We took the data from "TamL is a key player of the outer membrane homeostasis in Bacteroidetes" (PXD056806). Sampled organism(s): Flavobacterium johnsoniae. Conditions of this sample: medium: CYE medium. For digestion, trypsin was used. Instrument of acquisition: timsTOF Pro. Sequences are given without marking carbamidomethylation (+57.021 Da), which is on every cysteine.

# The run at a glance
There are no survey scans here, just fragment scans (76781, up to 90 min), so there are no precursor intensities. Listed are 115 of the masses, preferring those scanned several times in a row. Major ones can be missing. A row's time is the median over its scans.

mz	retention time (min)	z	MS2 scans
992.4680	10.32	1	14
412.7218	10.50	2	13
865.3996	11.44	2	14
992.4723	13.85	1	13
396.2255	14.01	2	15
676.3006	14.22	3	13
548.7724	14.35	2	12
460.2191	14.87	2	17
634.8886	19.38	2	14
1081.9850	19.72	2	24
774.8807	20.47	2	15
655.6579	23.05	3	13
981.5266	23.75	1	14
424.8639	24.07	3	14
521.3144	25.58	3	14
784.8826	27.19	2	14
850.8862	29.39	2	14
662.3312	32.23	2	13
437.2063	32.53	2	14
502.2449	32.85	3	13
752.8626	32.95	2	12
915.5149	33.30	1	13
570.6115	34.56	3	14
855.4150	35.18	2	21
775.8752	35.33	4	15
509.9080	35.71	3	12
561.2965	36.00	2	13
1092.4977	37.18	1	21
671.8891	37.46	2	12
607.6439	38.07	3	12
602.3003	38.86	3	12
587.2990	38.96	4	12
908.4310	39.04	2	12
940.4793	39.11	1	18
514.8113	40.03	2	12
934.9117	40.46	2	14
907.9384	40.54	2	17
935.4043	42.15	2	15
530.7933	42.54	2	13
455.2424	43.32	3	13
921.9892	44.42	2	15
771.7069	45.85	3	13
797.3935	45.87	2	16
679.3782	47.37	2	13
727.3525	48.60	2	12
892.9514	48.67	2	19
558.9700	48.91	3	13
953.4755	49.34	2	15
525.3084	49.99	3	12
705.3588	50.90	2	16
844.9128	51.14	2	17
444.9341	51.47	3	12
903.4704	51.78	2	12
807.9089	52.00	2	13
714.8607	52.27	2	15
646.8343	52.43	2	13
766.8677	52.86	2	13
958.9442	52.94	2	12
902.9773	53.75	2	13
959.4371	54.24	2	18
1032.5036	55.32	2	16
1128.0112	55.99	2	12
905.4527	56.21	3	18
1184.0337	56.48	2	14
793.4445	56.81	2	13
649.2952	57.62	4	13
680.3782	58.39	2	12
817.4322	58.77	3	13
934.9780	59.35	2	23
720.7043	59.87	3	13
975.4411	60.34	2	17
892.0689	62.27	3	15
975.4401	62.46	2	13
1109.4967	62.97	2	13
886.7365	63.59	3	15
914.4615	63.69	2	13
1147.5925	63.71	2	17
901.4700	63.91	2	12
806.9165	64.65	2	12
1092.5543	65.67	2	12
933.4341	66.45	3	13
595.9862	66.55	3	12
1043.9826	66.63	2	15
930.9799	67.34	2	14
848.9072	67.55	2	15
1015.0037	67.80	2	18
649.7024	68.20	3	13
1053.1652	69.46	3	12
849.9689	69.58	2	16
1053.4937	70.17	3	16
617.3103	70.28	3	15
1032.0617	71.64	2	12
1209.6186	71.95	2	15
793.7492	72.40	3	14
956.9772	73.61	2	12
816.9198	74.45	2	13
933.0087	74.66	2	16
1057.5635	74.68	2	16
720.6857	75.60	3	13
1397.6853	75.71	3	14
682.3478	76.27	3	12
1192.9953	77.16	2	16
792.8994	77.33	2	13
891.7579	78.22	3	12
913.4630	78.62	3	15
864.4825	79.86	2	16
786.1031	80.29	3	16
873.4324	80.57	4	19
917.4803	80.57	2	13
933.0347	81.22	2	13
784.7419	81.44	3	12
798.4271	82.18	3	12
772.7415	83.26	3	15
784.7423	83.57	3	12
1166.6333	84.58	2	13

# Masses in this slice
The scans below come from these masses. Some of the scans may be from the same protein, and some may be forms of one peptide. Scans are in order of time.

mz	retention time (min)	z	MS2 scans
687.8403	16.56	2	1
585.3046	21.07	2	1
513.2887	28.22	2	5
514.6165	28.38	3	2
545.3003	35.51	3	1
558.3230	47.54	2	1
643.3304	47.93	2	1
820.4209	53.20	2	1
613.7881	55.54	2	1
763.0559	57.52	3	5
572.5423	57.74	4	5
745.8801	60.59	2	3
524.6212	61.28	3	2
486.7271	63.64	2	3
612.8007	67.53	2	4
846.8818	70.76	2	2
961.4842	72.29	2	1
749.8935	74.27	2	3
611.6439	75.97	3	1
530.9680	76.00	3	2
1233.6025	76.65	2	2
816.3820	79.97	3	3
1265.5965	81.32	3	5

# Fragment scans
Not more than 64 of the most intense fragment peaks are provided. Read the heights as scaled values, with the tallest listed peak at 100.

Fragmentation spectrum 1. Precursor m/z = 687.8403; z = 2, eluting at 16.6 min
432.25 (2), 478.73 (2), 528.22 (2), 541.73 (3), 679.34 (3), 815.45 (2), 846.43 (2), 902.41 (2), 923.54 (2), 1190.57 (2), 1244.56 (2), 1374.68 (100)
Assignments: 846.43 -> y6; 1190.57 -> y9; 1244.56 -> y10-NH3; 679.34 -> p-NH3++; 1374.68 -> p
Top hit: LAQSEREEAWR (prob. 60%)
From: histidine kinase (SAMN05444388_108115, A0A1M5RET5), if the peptide is right

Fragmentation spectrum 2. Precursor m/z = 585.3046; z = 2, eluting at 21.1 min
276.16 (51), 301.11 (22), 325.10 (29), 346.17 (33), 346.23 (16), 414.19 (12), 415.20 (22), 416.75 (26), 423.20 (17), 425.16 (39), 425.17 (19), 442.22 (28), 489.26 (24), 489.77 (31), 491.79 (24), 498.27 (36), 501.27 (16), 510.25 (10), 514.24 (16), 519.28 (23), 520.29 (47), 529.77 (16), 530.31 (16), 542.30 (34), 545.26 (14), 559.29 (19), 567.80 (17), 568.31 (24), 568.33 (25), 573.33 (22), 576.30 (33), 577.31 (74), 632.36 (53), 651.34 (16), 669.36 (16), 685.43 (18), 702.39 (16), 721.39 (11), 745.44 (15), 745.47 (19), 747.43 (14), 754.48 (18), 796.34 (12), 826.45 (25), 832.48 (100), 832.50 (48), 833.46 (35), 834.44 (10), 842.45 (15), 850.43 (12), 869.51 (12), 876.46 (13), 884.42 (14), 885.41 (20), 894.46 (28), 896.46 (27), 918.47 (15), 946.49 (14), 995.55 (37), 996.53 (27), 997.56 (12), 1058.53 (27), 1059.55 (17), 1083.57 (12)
Assignments: 276.16 -> y2; 519.28 -> y4; 632.36 -> y5; 745.44 -> y6; 832.48 -> y7; 995.55 -> y8; 498.27 -> y8++; 425.16 -> b4; 651.34 -> b6; 894.46 -> b8; 501.27 -> y4-H2O; 489.26 -> y8-H2O++; 876.46 -> b8-H2O; 576.30 -> p-H2O++
Top hit: SSYSLIKDEK (prob. 99%)
From: histidine kinase (SAMN05444388_108115, A0A1M5RET5)

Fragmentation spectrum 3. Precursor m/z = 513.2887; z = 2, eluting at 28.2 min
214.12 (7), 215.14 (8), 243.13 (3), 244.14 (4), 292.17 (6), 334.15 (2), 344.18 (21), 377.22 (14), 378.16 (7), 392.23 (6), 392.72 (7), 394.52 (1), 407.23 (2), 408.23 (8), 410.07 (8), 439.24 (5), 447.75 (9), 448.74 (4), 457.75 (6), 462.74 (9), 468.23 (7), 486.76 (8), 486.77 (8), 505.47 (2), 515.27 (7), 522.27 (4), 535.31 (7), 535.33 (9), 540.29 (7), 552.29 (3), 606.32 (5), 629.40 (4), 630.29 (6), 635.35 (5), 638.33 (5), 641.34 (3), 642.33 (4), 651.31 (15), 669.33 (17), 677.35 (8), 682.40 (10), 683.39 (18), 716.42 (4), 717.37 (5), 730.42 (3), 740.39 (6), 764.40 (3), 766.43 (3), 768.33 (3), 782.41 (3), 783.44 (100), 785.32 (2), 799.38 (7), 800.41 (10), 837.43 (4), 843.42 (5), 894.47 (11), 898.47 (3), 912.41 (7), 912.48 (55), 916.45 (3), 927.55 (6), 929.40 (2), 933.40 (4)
Assignments: 407.23 -> y3; 535.33 -> y4; 682.40 -> y5; 783.44 -> y6; 392.23 -> y6++; 912.48 -> y7; 344.18 -> b3; 782.41 -> b6; 894.47 -> y7-H2O; 447.75 -> y7-H2O++; 764.40 -> b6-H2O; 215.14 -> a2; 292.17 -> internal KY; 439.24 -> internal FKY; 540.29 -> internal TFKY
Top hit: IETFKYPK (prob. 99%)
From: Peptidase family S9B, dipeptidylpeptidase IV domain protein (Fjoh_1419, A5FK22)

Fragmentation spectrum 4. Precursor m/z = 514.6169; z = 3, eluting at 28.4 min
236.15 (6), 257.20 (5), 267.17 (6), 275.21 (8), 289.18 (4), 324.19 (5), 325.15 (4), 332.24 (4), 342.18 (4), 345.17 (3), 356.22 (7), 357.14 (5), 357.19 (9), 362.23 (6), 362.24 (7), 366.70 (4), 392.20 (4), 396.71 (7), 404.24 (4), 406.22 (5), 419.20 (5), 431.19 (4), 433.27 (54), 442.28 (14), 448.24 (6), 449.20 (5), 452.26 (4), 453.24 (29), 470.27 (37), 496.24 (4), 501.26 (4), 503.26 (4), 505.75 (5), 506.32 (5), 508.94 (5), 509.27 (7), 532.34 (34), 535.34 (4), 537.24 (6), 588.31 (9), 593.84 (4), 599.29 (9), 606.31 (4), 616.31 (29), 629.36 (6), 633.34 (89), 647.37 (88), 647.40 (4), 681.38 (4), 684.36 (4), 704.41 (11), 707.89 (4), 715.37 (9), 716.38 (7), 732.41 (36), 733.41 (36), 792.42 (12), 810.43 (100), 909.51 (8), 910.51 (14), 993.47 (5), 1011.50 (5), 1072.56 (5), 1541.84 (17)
Assignments: 275.21 -> y2; 362.24 -> y3; 433.27 -> y4; 532.34 -> y5; 647.37 -> y6; 324.19 -> y6++; 810.43 -> y7; 909.51 -> y8; 1072.56 -> y9; 357.19 -> b3; 470.27 -> b4; 633.34 -> b5; 732.41 -> b6; 366.70 -> b6++; 448.24 -> b7++; 505.75 -> b8++; 257.20 -> y2-H2O; 629.36 -> y6-H2O; 792.42 -> y7-H2O; 396.71 -> y7-H2O++; 452.26 -> b4-H2O; 453.24 -> b4-NH3; 616.31 -> b5-NH3; 715.37 -> b6-NH3; 993.47 -> b8-NH3; 442.28 -> a4; 704.41 -> a6; 508.94 -> p-NH3+++; 1541.84 -> p; 342.18 -> internal NNL; 509.27 -> p-NH3+++ isotope
Top hit: KNNLYVYDVASKK (prob. 99%)
From: Peptidase family S9B, dipeptidylpeptidase IV domain protein (Fjoh_1419, A5FK22)

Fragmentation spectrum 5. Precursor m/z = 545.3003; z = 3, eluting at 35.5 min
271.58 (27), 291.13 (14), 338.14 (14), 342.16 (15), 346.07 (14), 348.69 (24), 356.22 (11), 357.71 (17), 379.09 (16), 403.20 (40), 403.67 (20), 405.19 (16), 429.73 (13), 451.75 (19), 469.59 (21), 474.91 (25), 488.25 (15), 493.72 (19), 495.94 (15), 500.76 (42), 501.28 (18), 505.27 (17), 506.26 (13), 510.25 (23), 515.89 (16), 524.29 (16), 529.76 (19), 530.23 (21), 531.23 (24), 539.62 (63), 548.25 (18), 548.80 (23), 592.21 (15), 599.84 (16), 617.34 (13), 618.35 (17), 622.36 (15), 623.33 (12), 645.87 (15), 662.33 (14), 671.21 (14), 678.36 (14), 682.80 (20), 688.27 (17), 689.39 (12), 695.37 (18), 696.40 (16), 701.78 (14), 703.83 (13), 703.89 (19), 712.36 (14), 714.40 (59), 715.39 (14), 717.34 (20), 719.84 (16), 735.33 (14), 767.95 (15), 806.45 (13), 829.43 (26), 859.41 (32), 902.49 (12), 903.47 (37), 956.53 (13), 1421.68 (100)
Assignments: 403.20 -> y3; 617.34 -> y5; 714.40 -> y6; 357.71 -> y6++; 956.53 -> y8; 599.84 -> y10++; 703.89 -> y12++; 469.59 -> y12+++; 678.36 -> b6; 806.45 -> b7; 696.40 -> y6-H2O; 348.69 -> y6-H2O++; 695.37 -> y12-NH3++; 548.25 -> b5-NH3; 902.49 -> b8-H2O; 903.47 -> b8-NH3; 451.75 -> b8-H2O++; 500.76 -> b9-NH3++; 539.62 -> p-NH3+++
Top hit: QVAHEIKNPLTPMR (prob. 99%)
From: histidine kinase (SAMN05444388_108115, A0A1M5RET5)

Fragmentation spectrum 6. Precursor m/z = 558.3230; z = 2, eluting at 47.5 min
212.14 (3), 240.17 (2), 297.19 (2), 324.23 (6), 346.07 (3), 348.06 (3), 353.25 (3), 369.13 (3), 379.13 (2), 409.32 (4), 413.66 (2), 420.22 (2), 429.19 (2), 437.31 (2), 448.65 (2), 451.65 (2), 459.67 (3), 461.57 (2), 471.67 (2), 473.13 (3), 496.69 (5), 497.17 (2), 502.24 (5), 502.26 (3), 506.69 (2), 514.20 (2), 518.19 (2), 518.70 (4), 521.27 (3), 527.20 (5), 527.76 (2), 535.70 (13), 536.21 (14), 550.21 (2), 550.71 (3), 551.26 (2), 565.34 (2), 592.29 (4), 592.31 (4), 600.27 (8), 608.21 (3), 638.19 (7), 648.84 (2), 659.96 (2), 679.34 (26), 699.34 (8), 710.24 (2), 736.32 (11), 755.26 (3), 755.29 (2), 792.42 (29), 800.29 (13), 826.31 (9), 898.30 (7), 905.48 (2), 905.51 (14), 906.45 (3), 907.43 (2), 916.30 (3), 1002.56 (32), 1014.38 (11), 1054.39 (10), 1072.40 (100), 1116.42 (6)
Assignments: 420.22 -> y4; 521.27 -> y5; 592.31 -> y6; 679.34 -> y7; 792.42 -> y8; 905.51 -> y9; 1002.56 -> y10; 324.23 -> b3; 437.31 -> b4; 409.32 -> a4
Top hit: IPLISATGSTR (prob. 99%)
From: aldehyde dehydrogenase (NAD(+)) (SAMN05444388_101725, A0A1M6QA88)

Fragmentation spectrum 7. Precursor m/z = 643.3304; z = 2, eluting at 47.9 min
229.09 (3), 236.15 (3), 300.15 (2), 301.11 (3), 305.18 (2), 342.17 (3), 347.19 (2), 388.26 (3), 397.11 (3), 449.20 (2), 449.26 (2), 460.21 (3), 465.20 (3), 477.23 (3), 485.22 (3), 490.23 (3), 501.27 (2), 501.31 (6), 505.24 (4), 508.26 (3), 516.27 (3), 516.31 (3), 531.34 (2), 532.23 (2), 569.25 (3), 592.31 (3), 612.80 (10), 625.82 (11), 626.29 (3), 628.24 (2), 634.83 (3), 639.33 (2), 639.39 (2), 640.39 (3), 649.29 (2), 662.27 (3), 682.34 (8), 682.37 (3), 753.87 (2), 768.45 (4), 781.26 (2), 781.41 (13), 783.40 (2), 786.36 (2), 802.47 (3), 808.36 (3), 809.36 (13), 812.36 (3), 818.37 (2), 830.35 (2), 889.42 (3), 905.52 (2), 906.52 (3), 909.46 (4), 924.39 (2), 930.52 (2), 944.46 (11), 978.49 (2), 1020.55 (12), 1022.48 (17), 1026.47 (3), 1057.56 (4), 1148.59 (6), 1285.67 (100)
Assignments: 305.18 -> y3; 682.34 -> y6; 781.41 -> y7; 944.46 -> y8; 1057.56 -> y9; 505.24 -> b4; 501.27 -> y5-H2O
Top hit: NNLYVYDVASK (prob. 90%)
From: Peptidase family S9B, dipeptidylpeptidase IV domain protein (Fjoh_1419, A5FK22)

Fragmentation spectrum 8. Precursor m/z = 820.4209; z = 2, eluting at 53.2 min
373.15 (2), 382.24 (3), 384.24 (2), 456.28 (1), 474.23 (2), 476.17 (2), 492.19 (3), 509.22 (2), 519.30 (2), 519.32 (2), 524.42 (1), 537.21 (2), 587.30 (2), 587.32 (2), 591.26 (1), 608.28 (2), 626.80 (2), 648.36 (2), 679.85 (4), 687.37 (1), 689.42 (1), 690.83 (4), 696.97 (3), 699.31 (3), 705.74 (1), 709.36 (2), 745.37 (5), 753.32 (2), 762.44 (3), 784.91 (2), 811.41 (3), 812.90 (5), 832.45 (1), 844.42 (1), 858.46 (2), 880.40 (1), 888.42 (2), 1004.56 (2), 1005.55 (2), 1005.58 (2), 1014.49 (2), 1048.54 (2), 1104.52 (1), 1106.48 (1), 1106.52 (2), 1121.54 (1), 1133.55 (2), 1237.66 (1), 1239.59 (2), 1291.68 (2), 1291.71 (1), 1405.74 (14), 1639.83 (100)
Assignments: 519.32 -> y5; 648.36 -> y6; 1004.56 -> y9; 1291.71 -> y12; 1405.74 -> y13; 784.91 -> y14++; 537.21 -> b5; 1121.54 -> b10; 690.83 -> b13++; 1104.52 -> b10-NH3; 509.22 -> a5; 811.41 -> p-H2O++
Top hit: AYNGMVDKLETSAIK (prob. 99%)
From: histidine kinase (SAMN05444388_108115, A0A1M5RET5)

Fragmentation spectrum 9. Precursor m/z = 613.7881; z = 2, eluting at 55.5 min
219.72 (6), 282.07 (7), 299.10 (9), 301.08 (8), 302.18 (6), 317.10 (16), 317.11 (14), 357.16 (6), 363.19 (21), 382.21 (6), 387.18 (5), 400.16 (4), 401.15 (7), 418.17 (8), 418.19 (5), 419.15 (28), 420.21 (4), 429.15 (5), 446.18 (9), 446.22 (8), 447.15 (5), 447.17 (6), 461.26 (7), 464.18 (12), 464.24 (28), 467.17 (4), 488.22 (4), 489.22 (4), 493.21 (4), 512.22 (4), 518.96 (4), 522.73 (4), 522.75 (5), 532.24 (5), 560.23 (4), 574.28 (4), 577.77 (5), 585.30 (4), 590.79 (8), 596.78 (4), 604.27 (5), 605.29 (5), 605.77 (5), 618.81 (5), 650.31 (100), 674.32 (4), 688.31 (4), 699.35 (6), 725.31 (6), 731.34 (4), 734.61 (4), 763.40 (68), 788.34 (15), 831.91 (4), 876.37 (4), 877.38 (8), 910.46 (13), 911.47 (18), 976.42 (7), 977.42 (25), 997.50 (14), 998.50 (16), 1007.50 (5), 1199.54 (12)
Assignments: 363.19 -> y3; 464.24 -> y4; 650.31 -> y5; 763.40 -> y6; 382.21 -> y6++; 910.46 -> y7; 997.50 -> y8; 317.11 -> b3; 464.18 -> b4; 446.22 -> y4-H2O; 299.10 -> b3-H2O; 447.15 -> b4-NH3; 560.23 -> b5-NH3; 998.50 -> y8 isotope
Top hit: DNSFIWTSEK (prob. 99%)
From: Peptidase family S9B, dipeptidylpeptidase IV domain protein (Fjoh_1419, A5FK22)

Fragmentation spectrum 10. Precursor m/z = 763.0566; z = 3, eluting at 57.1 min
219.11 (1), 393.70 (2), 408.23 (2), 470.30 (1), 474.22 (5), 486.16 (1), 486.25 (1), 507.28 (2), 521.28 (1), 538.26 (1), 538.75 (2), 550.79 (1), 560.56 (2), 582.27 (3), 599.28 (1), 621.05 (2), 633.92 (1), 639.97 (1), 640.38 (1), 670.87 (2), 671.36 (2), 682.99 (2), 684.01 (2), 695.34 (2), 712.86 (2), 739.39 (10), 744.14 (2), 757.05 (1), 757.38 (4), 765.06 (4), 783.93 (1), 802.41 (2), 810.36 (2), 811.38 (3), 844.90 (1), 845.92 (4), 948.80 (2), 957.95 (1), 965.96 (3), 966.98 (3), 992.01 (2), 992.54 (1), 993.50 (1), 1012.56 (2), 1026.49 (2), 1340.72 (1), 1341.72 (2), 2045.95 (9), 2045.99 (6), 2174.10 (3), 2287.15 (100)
Assignments: 538.26 -> y4; 810.36 -> y7; 474.22 -> y8++; 844.90 -> y14++; 965.96 -> y16++; 2045.95 -> y17; 2174.10 -> y18; 486.25 -> b4; 1012.56 -> b8; 1340.72 -> b11; 670.87 -> b11++; 739.39 -> b12++; 802.41 -> b14-H2O++; 757.05 -> p-H2O+++; 757.38 -> p-NH3+++; 2287.15 -> p; 1341.72 -> b11 isotope
Top hit: LKDELYHIISQHSGQSFER (prob. 99%)
From: ATP-dependent Clp protease proteolytic subunit (clpP, A0A1M6RHV8)

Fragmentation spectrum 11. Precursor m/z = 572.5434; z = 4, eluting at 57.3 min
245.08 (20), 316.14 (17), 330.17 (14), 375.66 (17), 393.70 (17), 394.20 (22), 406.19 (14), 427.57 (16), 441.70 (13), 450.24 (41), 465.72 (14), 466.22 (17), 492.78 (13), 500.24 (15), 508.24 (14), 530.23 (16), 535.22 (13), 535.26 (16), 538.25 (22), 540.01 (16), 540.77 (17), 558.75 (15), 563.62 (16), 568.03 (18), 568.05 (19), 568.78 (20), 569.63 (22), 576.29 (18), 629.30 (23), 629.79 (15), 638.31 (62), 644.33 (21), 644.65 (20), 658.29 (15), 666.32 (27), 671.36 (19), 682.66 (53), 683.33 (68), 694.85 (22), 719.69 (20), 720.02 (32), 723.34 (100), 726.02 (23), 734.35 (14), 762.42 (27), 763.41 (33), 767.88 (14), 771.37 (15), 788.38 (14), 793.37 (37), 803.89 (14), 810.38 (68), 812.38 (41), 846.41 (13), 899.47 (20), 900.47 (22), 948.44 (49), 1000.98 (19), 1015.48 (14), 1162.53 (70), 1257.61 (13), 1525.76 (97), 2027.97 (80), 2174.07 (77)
Same neutral mass as scan 10, at another charge and at about the same time. Shared peaks include that scan's y4, y7 and y18.
Assignments: 538.25 -> y4; 666.32 -> y5; 723.34 -> y6; 810.38 -> y7; 1162.53 -> y10; 638.31 -> y11++; 694.85 -> y12++; 1525.76 -> y13; 563.62 -> y14+++; 644.33 -> y16+++; 682.66 -> y17+++; 2174.07 -> y18; 762.42 -> b6; 899.47 -> b7; 450.24 -> b7++; 465.72 -> y8-NH3++; 1257.61 -> y11-H2O; 629.30 -> y11-H2O++; 629.79 -> y11-NH3++; 2027.97 -> y17-H2O; 568.03 -> p-H2O++++; 245.08 -> internal DE; 900.47 -> b7 isotope
Top hit: LKDELYHIISQHSGQSFER (prob. 99%)
From: ATP-dependent Clp protease proteolytic subunit (clpP, A0A1M6RHV8)

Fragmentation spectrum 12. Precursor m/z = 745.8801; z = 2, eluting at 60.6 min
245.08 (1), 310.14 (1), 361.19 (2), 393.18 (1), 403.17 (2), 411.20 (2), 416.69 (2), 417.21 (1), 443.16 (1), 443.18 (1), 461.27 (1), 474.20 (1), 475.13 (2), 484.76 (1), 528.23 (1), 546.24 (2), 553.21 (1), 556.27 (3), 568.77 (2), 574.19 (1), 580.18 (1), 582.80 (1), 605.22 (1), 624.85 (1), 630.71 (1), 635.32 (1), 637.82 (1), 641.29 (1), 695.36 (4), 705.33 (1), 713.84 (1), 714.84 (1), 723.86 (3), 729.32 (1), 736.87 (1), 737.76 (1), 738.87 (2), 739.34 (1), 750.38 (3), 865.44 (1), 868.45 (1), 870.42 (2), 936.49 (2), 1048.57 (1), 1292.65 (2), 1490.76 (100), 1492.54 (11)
Assignments: 361.19 -> y3; 750.38 -> y6; 1048.57 -> y9; 1292.65 -> y11; 695.36 -> y12++; 443.18 -> b4; 556.27 -> b5; 870.42 -> b8; 637.82 -> y11-H2O++; 310.14 -> b3-H2O; 736.87 -> p-H2O++; 1490.76 -> p
Top hit: TPEDLGKELFEGR (prob. 90%)
From: Cytochrome c (SAMN05444388_108134, A0A1M5RGK7)

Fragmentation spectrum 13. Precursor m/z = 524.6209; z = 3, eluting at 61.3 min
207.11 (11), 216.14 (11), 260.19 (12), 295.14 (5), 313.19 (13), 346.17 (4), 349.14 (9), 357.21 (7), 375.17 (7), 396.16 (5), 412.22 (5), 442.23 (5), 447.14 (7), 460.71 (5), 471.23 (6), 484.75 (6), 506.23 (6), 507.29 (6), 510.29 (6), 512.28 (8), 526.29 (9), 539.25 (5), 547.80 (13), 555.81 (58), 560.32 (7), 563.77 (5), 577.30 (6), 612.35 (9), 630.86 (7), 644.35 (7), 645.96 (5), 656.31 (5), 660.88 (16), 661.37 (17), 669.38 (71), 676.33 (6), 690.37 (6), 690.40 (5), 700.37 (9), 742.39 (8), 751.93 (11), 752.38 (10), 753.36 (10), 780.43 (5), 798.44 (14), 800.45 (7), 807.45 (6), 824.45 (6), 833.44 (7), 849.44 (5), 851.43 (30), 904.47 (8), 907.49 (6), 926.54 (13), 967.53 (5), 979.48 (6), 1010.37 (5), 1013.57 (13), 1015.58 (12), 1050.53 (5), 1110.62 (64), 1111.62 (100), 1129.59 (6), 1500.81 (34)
Assignments: 260.19 -> y2; 798.44 -> y6; 926.54 -> y7; 1013.57 -> y8; 507.29 -> y8++; 1110.62 -> y9; 555.81 -> y9++; 612.35 -> y10++; 669.38 -> y11++; 1500.81 -> y12; 349.14 -> b3; 780.43 -> y6-H2O; 660.88 -> y11-NH3++; 742.39 -> y12-NH3++; 216.14 -> internal SK; 313.19 -> internal PSK; 412.22 -> internal NLPS; 539.25 -> internal EYFV
Top hit: AYNLPSKEYFVLK (prob. 99%)
From: Peptidase family S9B, dipeptidylpeptidase IV domain protein (Fjoh_1419, A5FK22)

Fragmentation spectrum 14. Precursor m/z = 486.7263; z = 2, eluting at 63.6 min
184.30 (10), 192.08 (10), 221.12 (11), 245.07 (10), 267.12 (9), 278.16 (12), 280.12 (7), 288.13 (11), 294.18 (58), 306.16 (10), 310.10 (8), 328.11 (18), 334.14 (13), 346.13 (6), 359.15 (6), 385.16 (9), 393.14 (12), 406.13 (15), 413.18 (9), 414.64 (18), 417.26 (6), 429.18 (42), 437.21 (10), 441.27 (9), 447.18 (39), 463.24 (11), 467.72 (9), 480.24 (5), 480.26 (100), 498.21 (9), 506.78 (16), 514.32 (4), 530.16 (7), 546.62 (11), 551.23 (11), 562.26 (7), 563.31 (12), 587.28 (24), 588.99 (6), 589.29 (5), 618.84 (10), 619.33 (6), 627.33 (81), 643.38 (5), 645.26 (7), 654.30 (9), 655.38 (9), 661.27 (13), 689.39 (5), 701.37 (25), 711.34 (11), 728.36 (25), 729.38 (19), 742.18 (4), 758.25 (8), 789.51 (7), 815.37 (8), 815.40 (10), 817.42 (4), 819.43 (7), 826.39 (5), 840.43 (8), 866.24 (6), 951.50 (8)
Assignments: 294.18 -> y2; 480.26 -> y3; 627.33 -> y4; 728.36 -> y5; 346.13 -> b3; 463.24 -> y3-NH3; 711.34 -> y5-NH3; 826.39 -> y6-NH3; 328.11 -> b3-H2O; 661.27 -> b5-H2O
Top hit: EDTFWFK (prob. 99%)
From: Membrane-associated protein (SAMN05444388_101489, A0A1M5GND9)

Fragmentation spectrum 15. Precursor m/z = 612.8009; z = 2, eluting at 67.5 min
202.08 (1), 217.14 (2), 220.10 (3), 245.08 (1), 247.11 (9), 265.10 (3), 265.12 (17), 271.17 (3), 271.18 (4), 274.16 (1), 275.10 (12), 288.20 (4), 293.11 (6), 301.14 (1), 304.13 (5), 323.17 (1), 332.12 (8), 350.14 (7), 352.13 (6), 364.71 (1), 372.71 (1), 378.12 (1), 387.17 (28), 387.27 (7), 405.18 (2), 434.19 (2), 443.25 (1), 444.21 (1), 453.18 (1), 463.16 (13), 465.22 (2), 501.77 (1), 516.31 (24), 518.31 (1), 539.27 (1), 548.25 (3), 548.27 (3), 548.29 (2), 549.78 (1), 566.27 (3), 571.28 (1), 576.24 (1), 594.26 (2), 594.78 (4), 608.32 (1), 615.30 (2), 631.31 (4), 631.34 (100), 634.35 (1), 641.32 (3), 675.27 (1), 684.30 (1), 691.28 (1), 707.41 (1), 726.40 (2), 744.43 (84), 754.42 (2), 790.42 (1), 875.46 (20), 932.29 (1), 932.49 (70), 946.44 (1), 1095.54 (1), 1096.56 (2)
Assignments: 288.20 -> y2; 387.27 -> y3; 516.31 -> y4; 631.34 -> y5; 744.43 -> y6; 372.71 -> y6++; 875.46 -> y7; 932.49 -> y8; 1095.54 -> y9; 548.27 -> y9++; 293.11 -> b2; 350.14 -> b3; 594.26 -> b5; 271.18 -> y2-NH3; 726.40 -> y6-H2O; 539.27 -> y9-H2O++; 275.10 -> b2-H2O; 332.12 -> b3-H2O; 463.16 -> b4-H2O; 576.24 -> b5-H2O; 691.28 -> b6-H2O; 265.12 -> a2; 566.27 -> a5; 245.08 -> internal DE; 465.22 -> internal YGMI
Top hit: EYGMIDEVLR (prob. 99%)
From: ATP-dependent Clp protease proteolytic subunit (clpP, A0A1M6RHV8)

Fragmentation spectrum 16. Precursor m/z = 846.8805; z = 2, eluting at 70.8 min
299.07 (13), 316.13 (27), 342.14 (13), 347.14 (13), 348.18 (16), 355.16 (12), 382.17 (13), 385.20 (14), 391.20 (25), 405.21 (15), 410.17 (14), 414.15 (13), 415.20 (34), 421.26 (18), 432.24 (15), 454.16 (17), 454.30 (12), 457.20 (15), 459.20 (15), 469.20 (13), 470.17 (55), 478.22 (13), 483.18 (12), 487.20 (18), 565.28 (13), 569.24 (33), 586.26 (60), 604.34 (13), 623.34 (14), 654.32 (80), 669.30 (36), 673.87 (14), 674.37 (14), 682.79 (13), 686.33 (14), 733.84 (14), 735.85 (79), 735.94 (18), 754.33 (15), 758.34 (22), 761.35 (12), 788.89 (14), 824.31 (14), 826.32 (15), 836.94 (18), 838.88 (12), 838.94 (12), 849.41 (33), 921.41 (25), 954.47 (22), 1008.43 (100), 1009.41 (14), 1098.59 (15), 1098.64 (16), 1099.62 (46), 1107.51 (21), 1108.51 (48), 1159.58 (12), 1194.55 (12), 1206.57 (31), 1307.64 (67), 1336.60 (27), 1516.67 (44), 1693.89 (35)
Assignments: 758.34 -> y6; 921.41 -> y7; 1008.43 -> y8; 1107.51 -> y9; 1206.57 -> y10; 761.35 -> y12++; 487.20 -> b4; 586.26 -> b5; 470.17 -> b4-NH3; 569.24 -> b5-NH3; 459.20 -> a4; 415.20 -> internal WEV
Top hit: GNWEVVSYYGFDEK (prob. 90%)
From: Peptidase family S9B, dipeptidylpeptidase IV domain protein (Fjoh_1419, A5FK22)

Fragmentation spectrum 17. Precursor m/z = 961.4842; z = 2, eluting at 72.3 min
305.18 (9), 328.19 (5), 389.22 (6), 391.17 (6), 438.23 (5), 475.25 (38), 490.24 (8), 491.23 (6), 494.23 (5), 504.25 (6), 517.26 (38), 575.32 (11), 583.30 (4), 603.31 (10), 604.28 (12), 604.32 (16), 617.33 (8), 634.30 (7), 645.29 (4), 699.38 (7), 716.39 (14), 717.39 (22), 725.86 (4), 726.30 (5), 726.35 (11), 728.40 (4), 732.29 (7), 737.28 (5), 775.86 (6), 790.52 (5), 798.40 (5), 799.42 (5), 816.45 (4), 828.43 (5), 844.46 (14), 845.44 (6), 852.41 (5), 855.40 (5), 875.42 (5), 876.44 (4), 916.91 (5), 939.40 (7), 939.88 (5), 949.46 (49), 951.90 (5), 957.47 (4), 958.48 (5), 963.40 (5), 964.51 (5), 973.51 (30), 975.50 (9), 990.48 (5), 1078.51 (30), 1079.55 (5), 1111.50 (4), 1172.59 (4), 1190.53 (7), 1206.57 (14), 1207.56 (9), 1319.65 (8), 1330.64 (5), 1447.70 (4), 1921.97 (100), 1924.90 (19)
Assignments: 305.18 -> y3; 517.26 -> y5; 604.28 -> y6; 852.41 -> y8; 949.46 -> y9; 1078.51 -> y10; 1206.57 -> y11; 1319.65 -> y12; 1447.70 -> y13; 855.40 -> y15++; 328.19 -> b3; 475.25 -> b4; 603.31 -> b5; 716.39 -> b6; 844.46 -> b7; 973.51 -> b8; 699.38 -> b6-NH3; 575.32 -> a5; 389.22 -> internal FQI; 504.25 -> internal DFQI
Top hit: LVDFQIQEPTFSPDGTK (prob. 99%)
From: Peptidase family S9B, dipeptidylpeptidase IV domain protein (Fjoh_1419, A5FK22)

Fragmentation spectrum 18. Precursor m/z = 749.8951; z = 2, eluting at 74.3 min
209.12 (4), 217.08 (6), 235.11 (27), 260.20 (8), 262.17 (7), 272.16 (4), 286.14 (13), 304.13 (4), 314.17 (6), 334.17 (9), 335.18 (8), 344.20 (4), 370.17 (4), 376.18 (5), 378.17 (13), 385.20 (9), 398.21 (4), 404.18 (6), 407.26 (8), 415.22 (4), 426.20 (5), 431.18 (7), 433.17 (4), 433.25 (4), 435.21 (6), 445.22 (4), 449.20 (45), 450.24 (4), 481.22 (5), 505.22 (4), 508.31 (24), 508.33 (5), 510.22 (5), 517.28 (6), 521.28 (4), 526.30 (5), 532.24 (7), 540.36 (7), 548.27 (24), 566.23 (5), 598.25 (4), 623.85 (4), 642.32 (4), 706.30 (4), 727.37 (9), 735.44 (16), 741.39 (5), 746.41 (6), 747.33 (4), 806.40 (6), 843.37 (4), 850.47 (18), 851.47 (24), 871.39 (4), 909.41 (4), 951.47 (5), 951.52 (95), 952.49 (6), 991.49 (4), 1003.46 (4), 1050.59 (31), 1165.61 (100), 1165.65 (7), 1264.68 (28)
Assignments: 260.20 -> y2; 407.26 -> y3; 508.31 -> y4; 735.44 -> y6; 850.47 -> y7; 951.52 -> y8; 1050.59 -> y9; 1165.61 -> y10; 1264.68 -> y11; 235.11 -> b2; 334.17 -> b3; 449.20 -> b4; 548.27 -> b5; 991.49 -> b9; 517.28 -> y9-NH3++; 623.85 -> y11-H2O++; 217.08 -> internal TD; 378.17 -> internal YVD; 415.22 -> internal VDVT; 431.18 -> internal DVTD
Top hit: AYVDVTDNLTFLK (prob. 99%)
From: Peptidase family S9B, dipeptidylpeptidase IV domain protein (Fjoh_1419, A5FK22)

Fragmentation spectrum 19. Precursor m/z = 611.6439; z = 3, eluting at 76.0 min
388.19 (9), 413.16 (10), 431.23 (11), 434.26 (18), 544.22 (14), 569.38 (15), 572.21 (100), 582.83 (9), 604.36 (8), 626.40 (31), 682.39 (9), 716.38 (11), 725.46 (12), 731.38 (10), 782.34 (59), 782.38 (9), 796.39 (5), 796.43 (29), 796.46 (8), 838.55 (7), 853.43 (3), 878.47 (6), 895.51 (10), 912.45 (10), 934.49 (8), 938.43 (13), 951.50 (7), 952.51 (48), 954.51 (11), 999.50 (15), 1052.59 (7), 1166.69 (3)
Assignments: none
Top hit: unidentified

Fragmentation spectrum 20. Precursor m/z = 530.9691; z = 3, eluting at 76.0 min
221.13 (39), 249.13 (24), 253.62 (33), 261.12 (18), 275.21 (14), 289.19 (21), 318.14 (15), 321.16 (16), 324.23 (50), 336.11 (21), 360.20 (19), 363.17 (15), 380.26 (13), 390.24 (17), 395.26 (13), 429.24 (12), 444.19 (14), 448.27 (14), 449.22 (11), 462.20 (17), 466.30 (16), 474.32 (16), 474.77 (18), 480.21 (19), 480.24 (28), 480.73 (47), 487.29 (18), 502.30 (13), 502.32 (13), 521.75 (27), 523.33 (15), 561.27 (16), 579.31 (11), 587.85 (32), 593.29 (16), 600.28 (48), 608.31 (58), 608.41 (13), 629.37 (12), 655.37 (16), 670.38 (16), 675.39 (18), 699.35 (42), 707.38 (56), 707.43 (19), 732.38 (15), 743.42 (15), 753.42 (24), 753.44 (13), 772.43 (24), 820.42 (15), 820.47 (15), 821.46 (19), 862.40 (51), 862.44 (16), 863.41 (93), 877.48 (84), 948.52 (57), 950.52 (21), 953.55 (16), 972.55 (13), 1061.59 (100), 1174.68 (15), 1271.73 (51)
Assignments: 275.21 -> y2; 390.24 -> y3; 608.31 -> y5; 707.38 -> y6; 820.47 -> y7; 877.48 -> y8; 948.52 -> y9; 474.77 -> y9++; 1061.59 -> y10; 1174.68 -> y11; 587.85 -> y11++; 1271.73 -> y12; 249.13 -> b2; 753.42 -> b8-H2O; 221.13 -> a2; 324.23 -> internal PII; 395.26 -> internal APII; 462.20 -> internal SMDK
Top hit: TFAPIIAGIVSMDKK (prob. 99%)
From: Membrane-associated protein (SAMN05444388_101489, A0A1M5GND9)

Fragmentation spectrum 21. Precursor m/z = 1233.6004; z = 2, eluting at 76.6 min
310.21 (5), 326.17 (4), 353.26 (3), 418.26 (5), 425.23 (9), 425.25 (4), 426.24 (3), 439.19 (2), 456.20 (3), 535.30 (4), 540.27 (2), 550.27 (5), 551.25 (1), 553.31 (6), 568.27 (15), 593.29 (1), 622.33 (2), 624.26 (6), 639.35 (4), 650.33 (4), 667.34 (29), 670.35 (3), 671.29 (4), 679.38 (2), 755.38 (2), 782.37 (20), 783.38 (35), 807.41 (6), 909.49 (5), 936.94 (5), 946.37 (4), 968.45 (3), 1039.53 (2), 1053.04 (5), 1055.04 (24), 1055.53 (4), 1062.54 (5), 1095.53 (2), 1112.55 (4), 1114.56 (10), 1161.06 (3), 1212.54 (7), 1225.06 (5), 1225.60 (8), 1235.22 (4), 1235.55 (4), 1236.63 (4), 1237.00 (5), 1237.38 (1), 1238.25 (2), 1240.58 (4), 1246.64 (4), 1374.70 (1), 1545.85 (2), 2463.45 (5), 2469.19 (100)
Assignments: 418.26 -> y4; 679.38 -> y6; 1039.53 -> y9; 1055.04 -> y19++; 1112.55 -> y20++; 568.27 -> b6; 667.34 -> b7; 782.37 -> b8; 550.27 -> b6-H2O; 551.25 -> b6-NH3; 639.35 -> a7; 310.21 -> internal PIV; 326.17 -> internal DPI
Top hit: GNADPIVDPSQFSVMQTNFGITK (prob. 90%)
From: Cytochrome c (SAMN05444388_108134, A0A1M5RGK7)

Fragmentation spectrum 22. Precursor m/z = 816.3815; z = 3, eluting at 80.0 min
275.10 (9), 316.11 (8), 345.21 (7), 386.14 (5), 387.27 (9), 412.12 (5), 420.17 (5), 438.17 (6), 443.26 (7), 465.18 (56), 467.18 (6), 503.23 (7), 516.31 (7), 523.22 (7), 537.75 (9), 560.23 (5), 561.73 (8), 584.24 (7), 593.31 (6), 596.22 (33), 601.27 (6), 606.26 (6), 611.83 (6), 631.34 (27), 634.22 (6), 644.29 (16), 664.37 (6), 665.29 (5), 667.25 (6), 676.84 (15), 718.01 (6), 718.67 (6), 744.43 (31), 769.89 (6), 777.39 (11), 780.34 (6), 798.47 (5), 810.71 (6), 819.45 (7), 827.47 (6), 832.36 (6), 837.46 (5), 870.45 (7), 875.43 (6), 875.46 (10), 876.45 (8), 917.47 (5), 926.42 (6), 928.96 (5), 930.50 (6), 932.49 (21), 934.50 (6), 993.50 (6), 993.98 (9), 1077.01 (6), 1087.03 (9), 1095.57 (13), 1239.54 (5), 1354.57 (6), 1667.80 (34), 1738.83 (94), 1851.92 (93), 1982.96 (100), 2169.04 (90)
Against scan 15, the neutral mass is about 1222.54 Da heavier. Recurring here: scan 15's y3, y4, y5, y6, y7 and y8.
Assignments: 387.27 -> y3; 516.31 -> y4; 631.34 -> y5; 744.43 -> y6; 875.46 -> y7; 932.49 -> y8; 676.84 -> y11++; 1667.80 -> y14; 1738.83 -> y15; 1851.92 -> y16; 1982.96 -> y17; 2169.04 -> y18; 465.18 -> b3; 596.22 -> b4; 780.34 -> b6
Top hit: DYWMIADEAKEYGMIDEVLR (prob. 99%)
From: ATP-dependent Clp protease proteolytic subunit (clpP, A0A1M6RHV8)

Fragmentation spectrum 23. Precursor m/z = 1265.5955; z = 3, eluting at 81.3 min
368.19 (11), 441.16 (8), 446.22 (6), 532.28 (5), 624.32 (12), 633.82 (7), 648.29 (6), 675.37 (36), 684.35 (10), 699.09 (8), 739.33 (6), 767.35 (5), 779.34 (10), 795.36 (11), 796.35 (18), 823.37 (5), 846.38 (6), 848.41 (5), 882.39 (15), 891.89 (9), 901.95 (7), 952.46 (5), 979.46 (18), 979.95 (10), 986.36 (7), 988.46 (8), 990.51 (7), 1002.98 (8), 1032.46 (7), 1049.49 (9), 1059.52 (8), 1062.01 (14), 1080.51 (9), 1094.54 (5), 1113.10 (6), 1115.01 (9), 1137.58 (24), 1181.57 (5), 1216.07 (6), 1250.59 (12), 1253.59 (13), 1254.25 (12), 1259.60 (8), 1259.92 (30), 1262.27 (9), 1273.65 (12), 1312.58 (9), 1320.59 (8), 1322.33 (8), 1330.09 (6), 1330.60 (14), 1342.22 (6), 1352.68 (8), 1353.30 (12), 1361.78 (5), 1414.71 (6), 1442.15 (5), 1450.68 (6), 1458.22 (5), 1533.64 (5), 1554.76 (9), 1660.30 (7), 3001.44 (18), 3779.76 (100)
Assignments: 675.37 -> y6; 1137.58 -> y10; 1660.30 -> y29++; 648.29 -> b7; 795.36 -> b8; 882.39 -> b9; 624.32 -> y11-H2O++; 1259.60 -> p-H2O+++; 1259.92 -> p-NH3+++
Top hit: TGTSEATFSPNFQYFITTFSSNTQPTTYTLNEAK (prob. 60%)
From: Peptidase family S9B, dipeptidylpeptidase IV domain protein (Fjoh_1419, A5FK22), if the peptide is right

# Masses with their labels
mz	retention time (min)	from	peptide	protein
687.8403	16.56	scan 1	LAQSEREEAWR (uncertain)	histidine kinase (A0A1M5RET5), if the peptide is right
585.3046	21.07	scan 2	SSYSLIKDEK	histidine kinase (A0A1M5RET5)
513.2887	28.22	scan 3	IETFKYPK	Peptidase family S9B, dipeptidylpeptidase IV domain protein (A5FK22)
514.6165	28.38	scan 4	KNNLYVYDVASKK	Peptidase family S9B, dipeptidylpeptidase IV domain protein (A5FK22)
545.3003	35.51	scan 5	QVAHEIKNPLTPMR	histidine kinase (A0A1M5RET5)
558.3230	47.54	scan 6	IPLISATGSTR	aldehyde dehydrogenase (NAD(+)) (A0A1M6QA88)
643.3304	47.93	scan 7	NNLYVYDVASK	Peptidase family S9B, dipeptidylpeptidase IV domain protein (A5FK22)
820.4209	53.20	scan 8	AYNGMVDKLETSAIK	histidine kinase (A0A1M5RET5)
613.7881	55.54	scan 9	DNSFIWTSEK	Peptidase family S9B, dipeptidylpeptidase IV domain protein (A5FK22)
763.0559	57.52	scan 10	LKDELYHIISQHSGQSFER	clpP
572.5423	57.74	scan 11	LKDELYHIISQHSGQSFER	clpP
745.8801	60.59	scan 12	TPEDLGKELFEGR	Cytochrome c (A0A1M5RGK7)
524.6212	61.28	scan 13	AYNLPSKEYFVLK	Peptidase family S9B, dipeptidylpeptidase IV domain protein (A5FK22)
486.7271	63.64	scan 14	EDTFWFK	Membrane-associated protein (A0A1M5GND9)
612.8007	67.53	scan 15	EYGMIDEVLR	clpP
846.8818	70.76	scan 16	GNWEVVSYYGFDEK	Peptidase family S9B, dipeptidylpeptidase IV domain protein (A5FK22)
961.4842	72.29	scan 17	LVDFQIQEPTFSPDGTK	Peptidase family S9B, dipeptidylpeptidase IV domain protein (A5FK22)
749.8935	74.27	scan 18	AYVDVTDNLTFLK	Peptidase family S9B, dipeptidylpeptidase IV domain protein (A5FK22)
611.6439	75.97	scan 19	unknown	-
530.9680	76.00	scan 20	TFAPIIAGIVSMDKK	Membrane-associated protein (A0A1M5GND9)
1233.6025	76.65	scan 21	GNADPIVDPSQFSVMQTNFGITK	Cytochrome c (A0A1M5RGK7)
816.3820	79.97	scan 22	DYWMIADEAKEYGMIDEVLR	clpP
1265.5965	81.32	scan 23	TGTSEATFSPNFQYFITTFSSNTQPTTYTLNEAK (uncertain)	Peptidase family S9B, dipeptidylpeptidase IV domain protein (A5FK22), if the peptide is right

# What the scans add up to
- Scans 2, 5 and 8: 3 peptides of histidine kinase (SAMN05444388_108115, A0A1M5RET5). These scans cover residues 144-153, 242-256 and 272-285 of its 482 residues. Scan 1 may belong here too.
- Scans 3, 4, 7, 9, 13, 16, 17 and 18: 8 peptides of Peptidase family S9B, dipeptidylpeptidase IV domain protein (Fjoh_1419, A5FK22). These scans cover residues 134-150, 156-168, 235-242, 321-343, 365-378 and 466-478 of its 723 residues. Scan 23 may belong here too.
- Scans 10, 11, 15 and 22: 3 peptides of ATP-dependent Clp protease proteolytic subunit (clpP, A0A1M6RHV8). These scans cover residues 177-195 and 203-222 of its 224 residues.
- Scans 12 and 21: 2 peptides of Cytochrome c (SAMN05444388_108134, A0A1M5RGK7). These scans cover residues 41-53 and 91-113 of its 132 residues.
- Scans 14 and 20: 2 peptides of Membrane-associated protein (SAMN05444388_101489, A0A1M5GND9). These scans cover residues 109-115 and 145-159 of its 226 residues.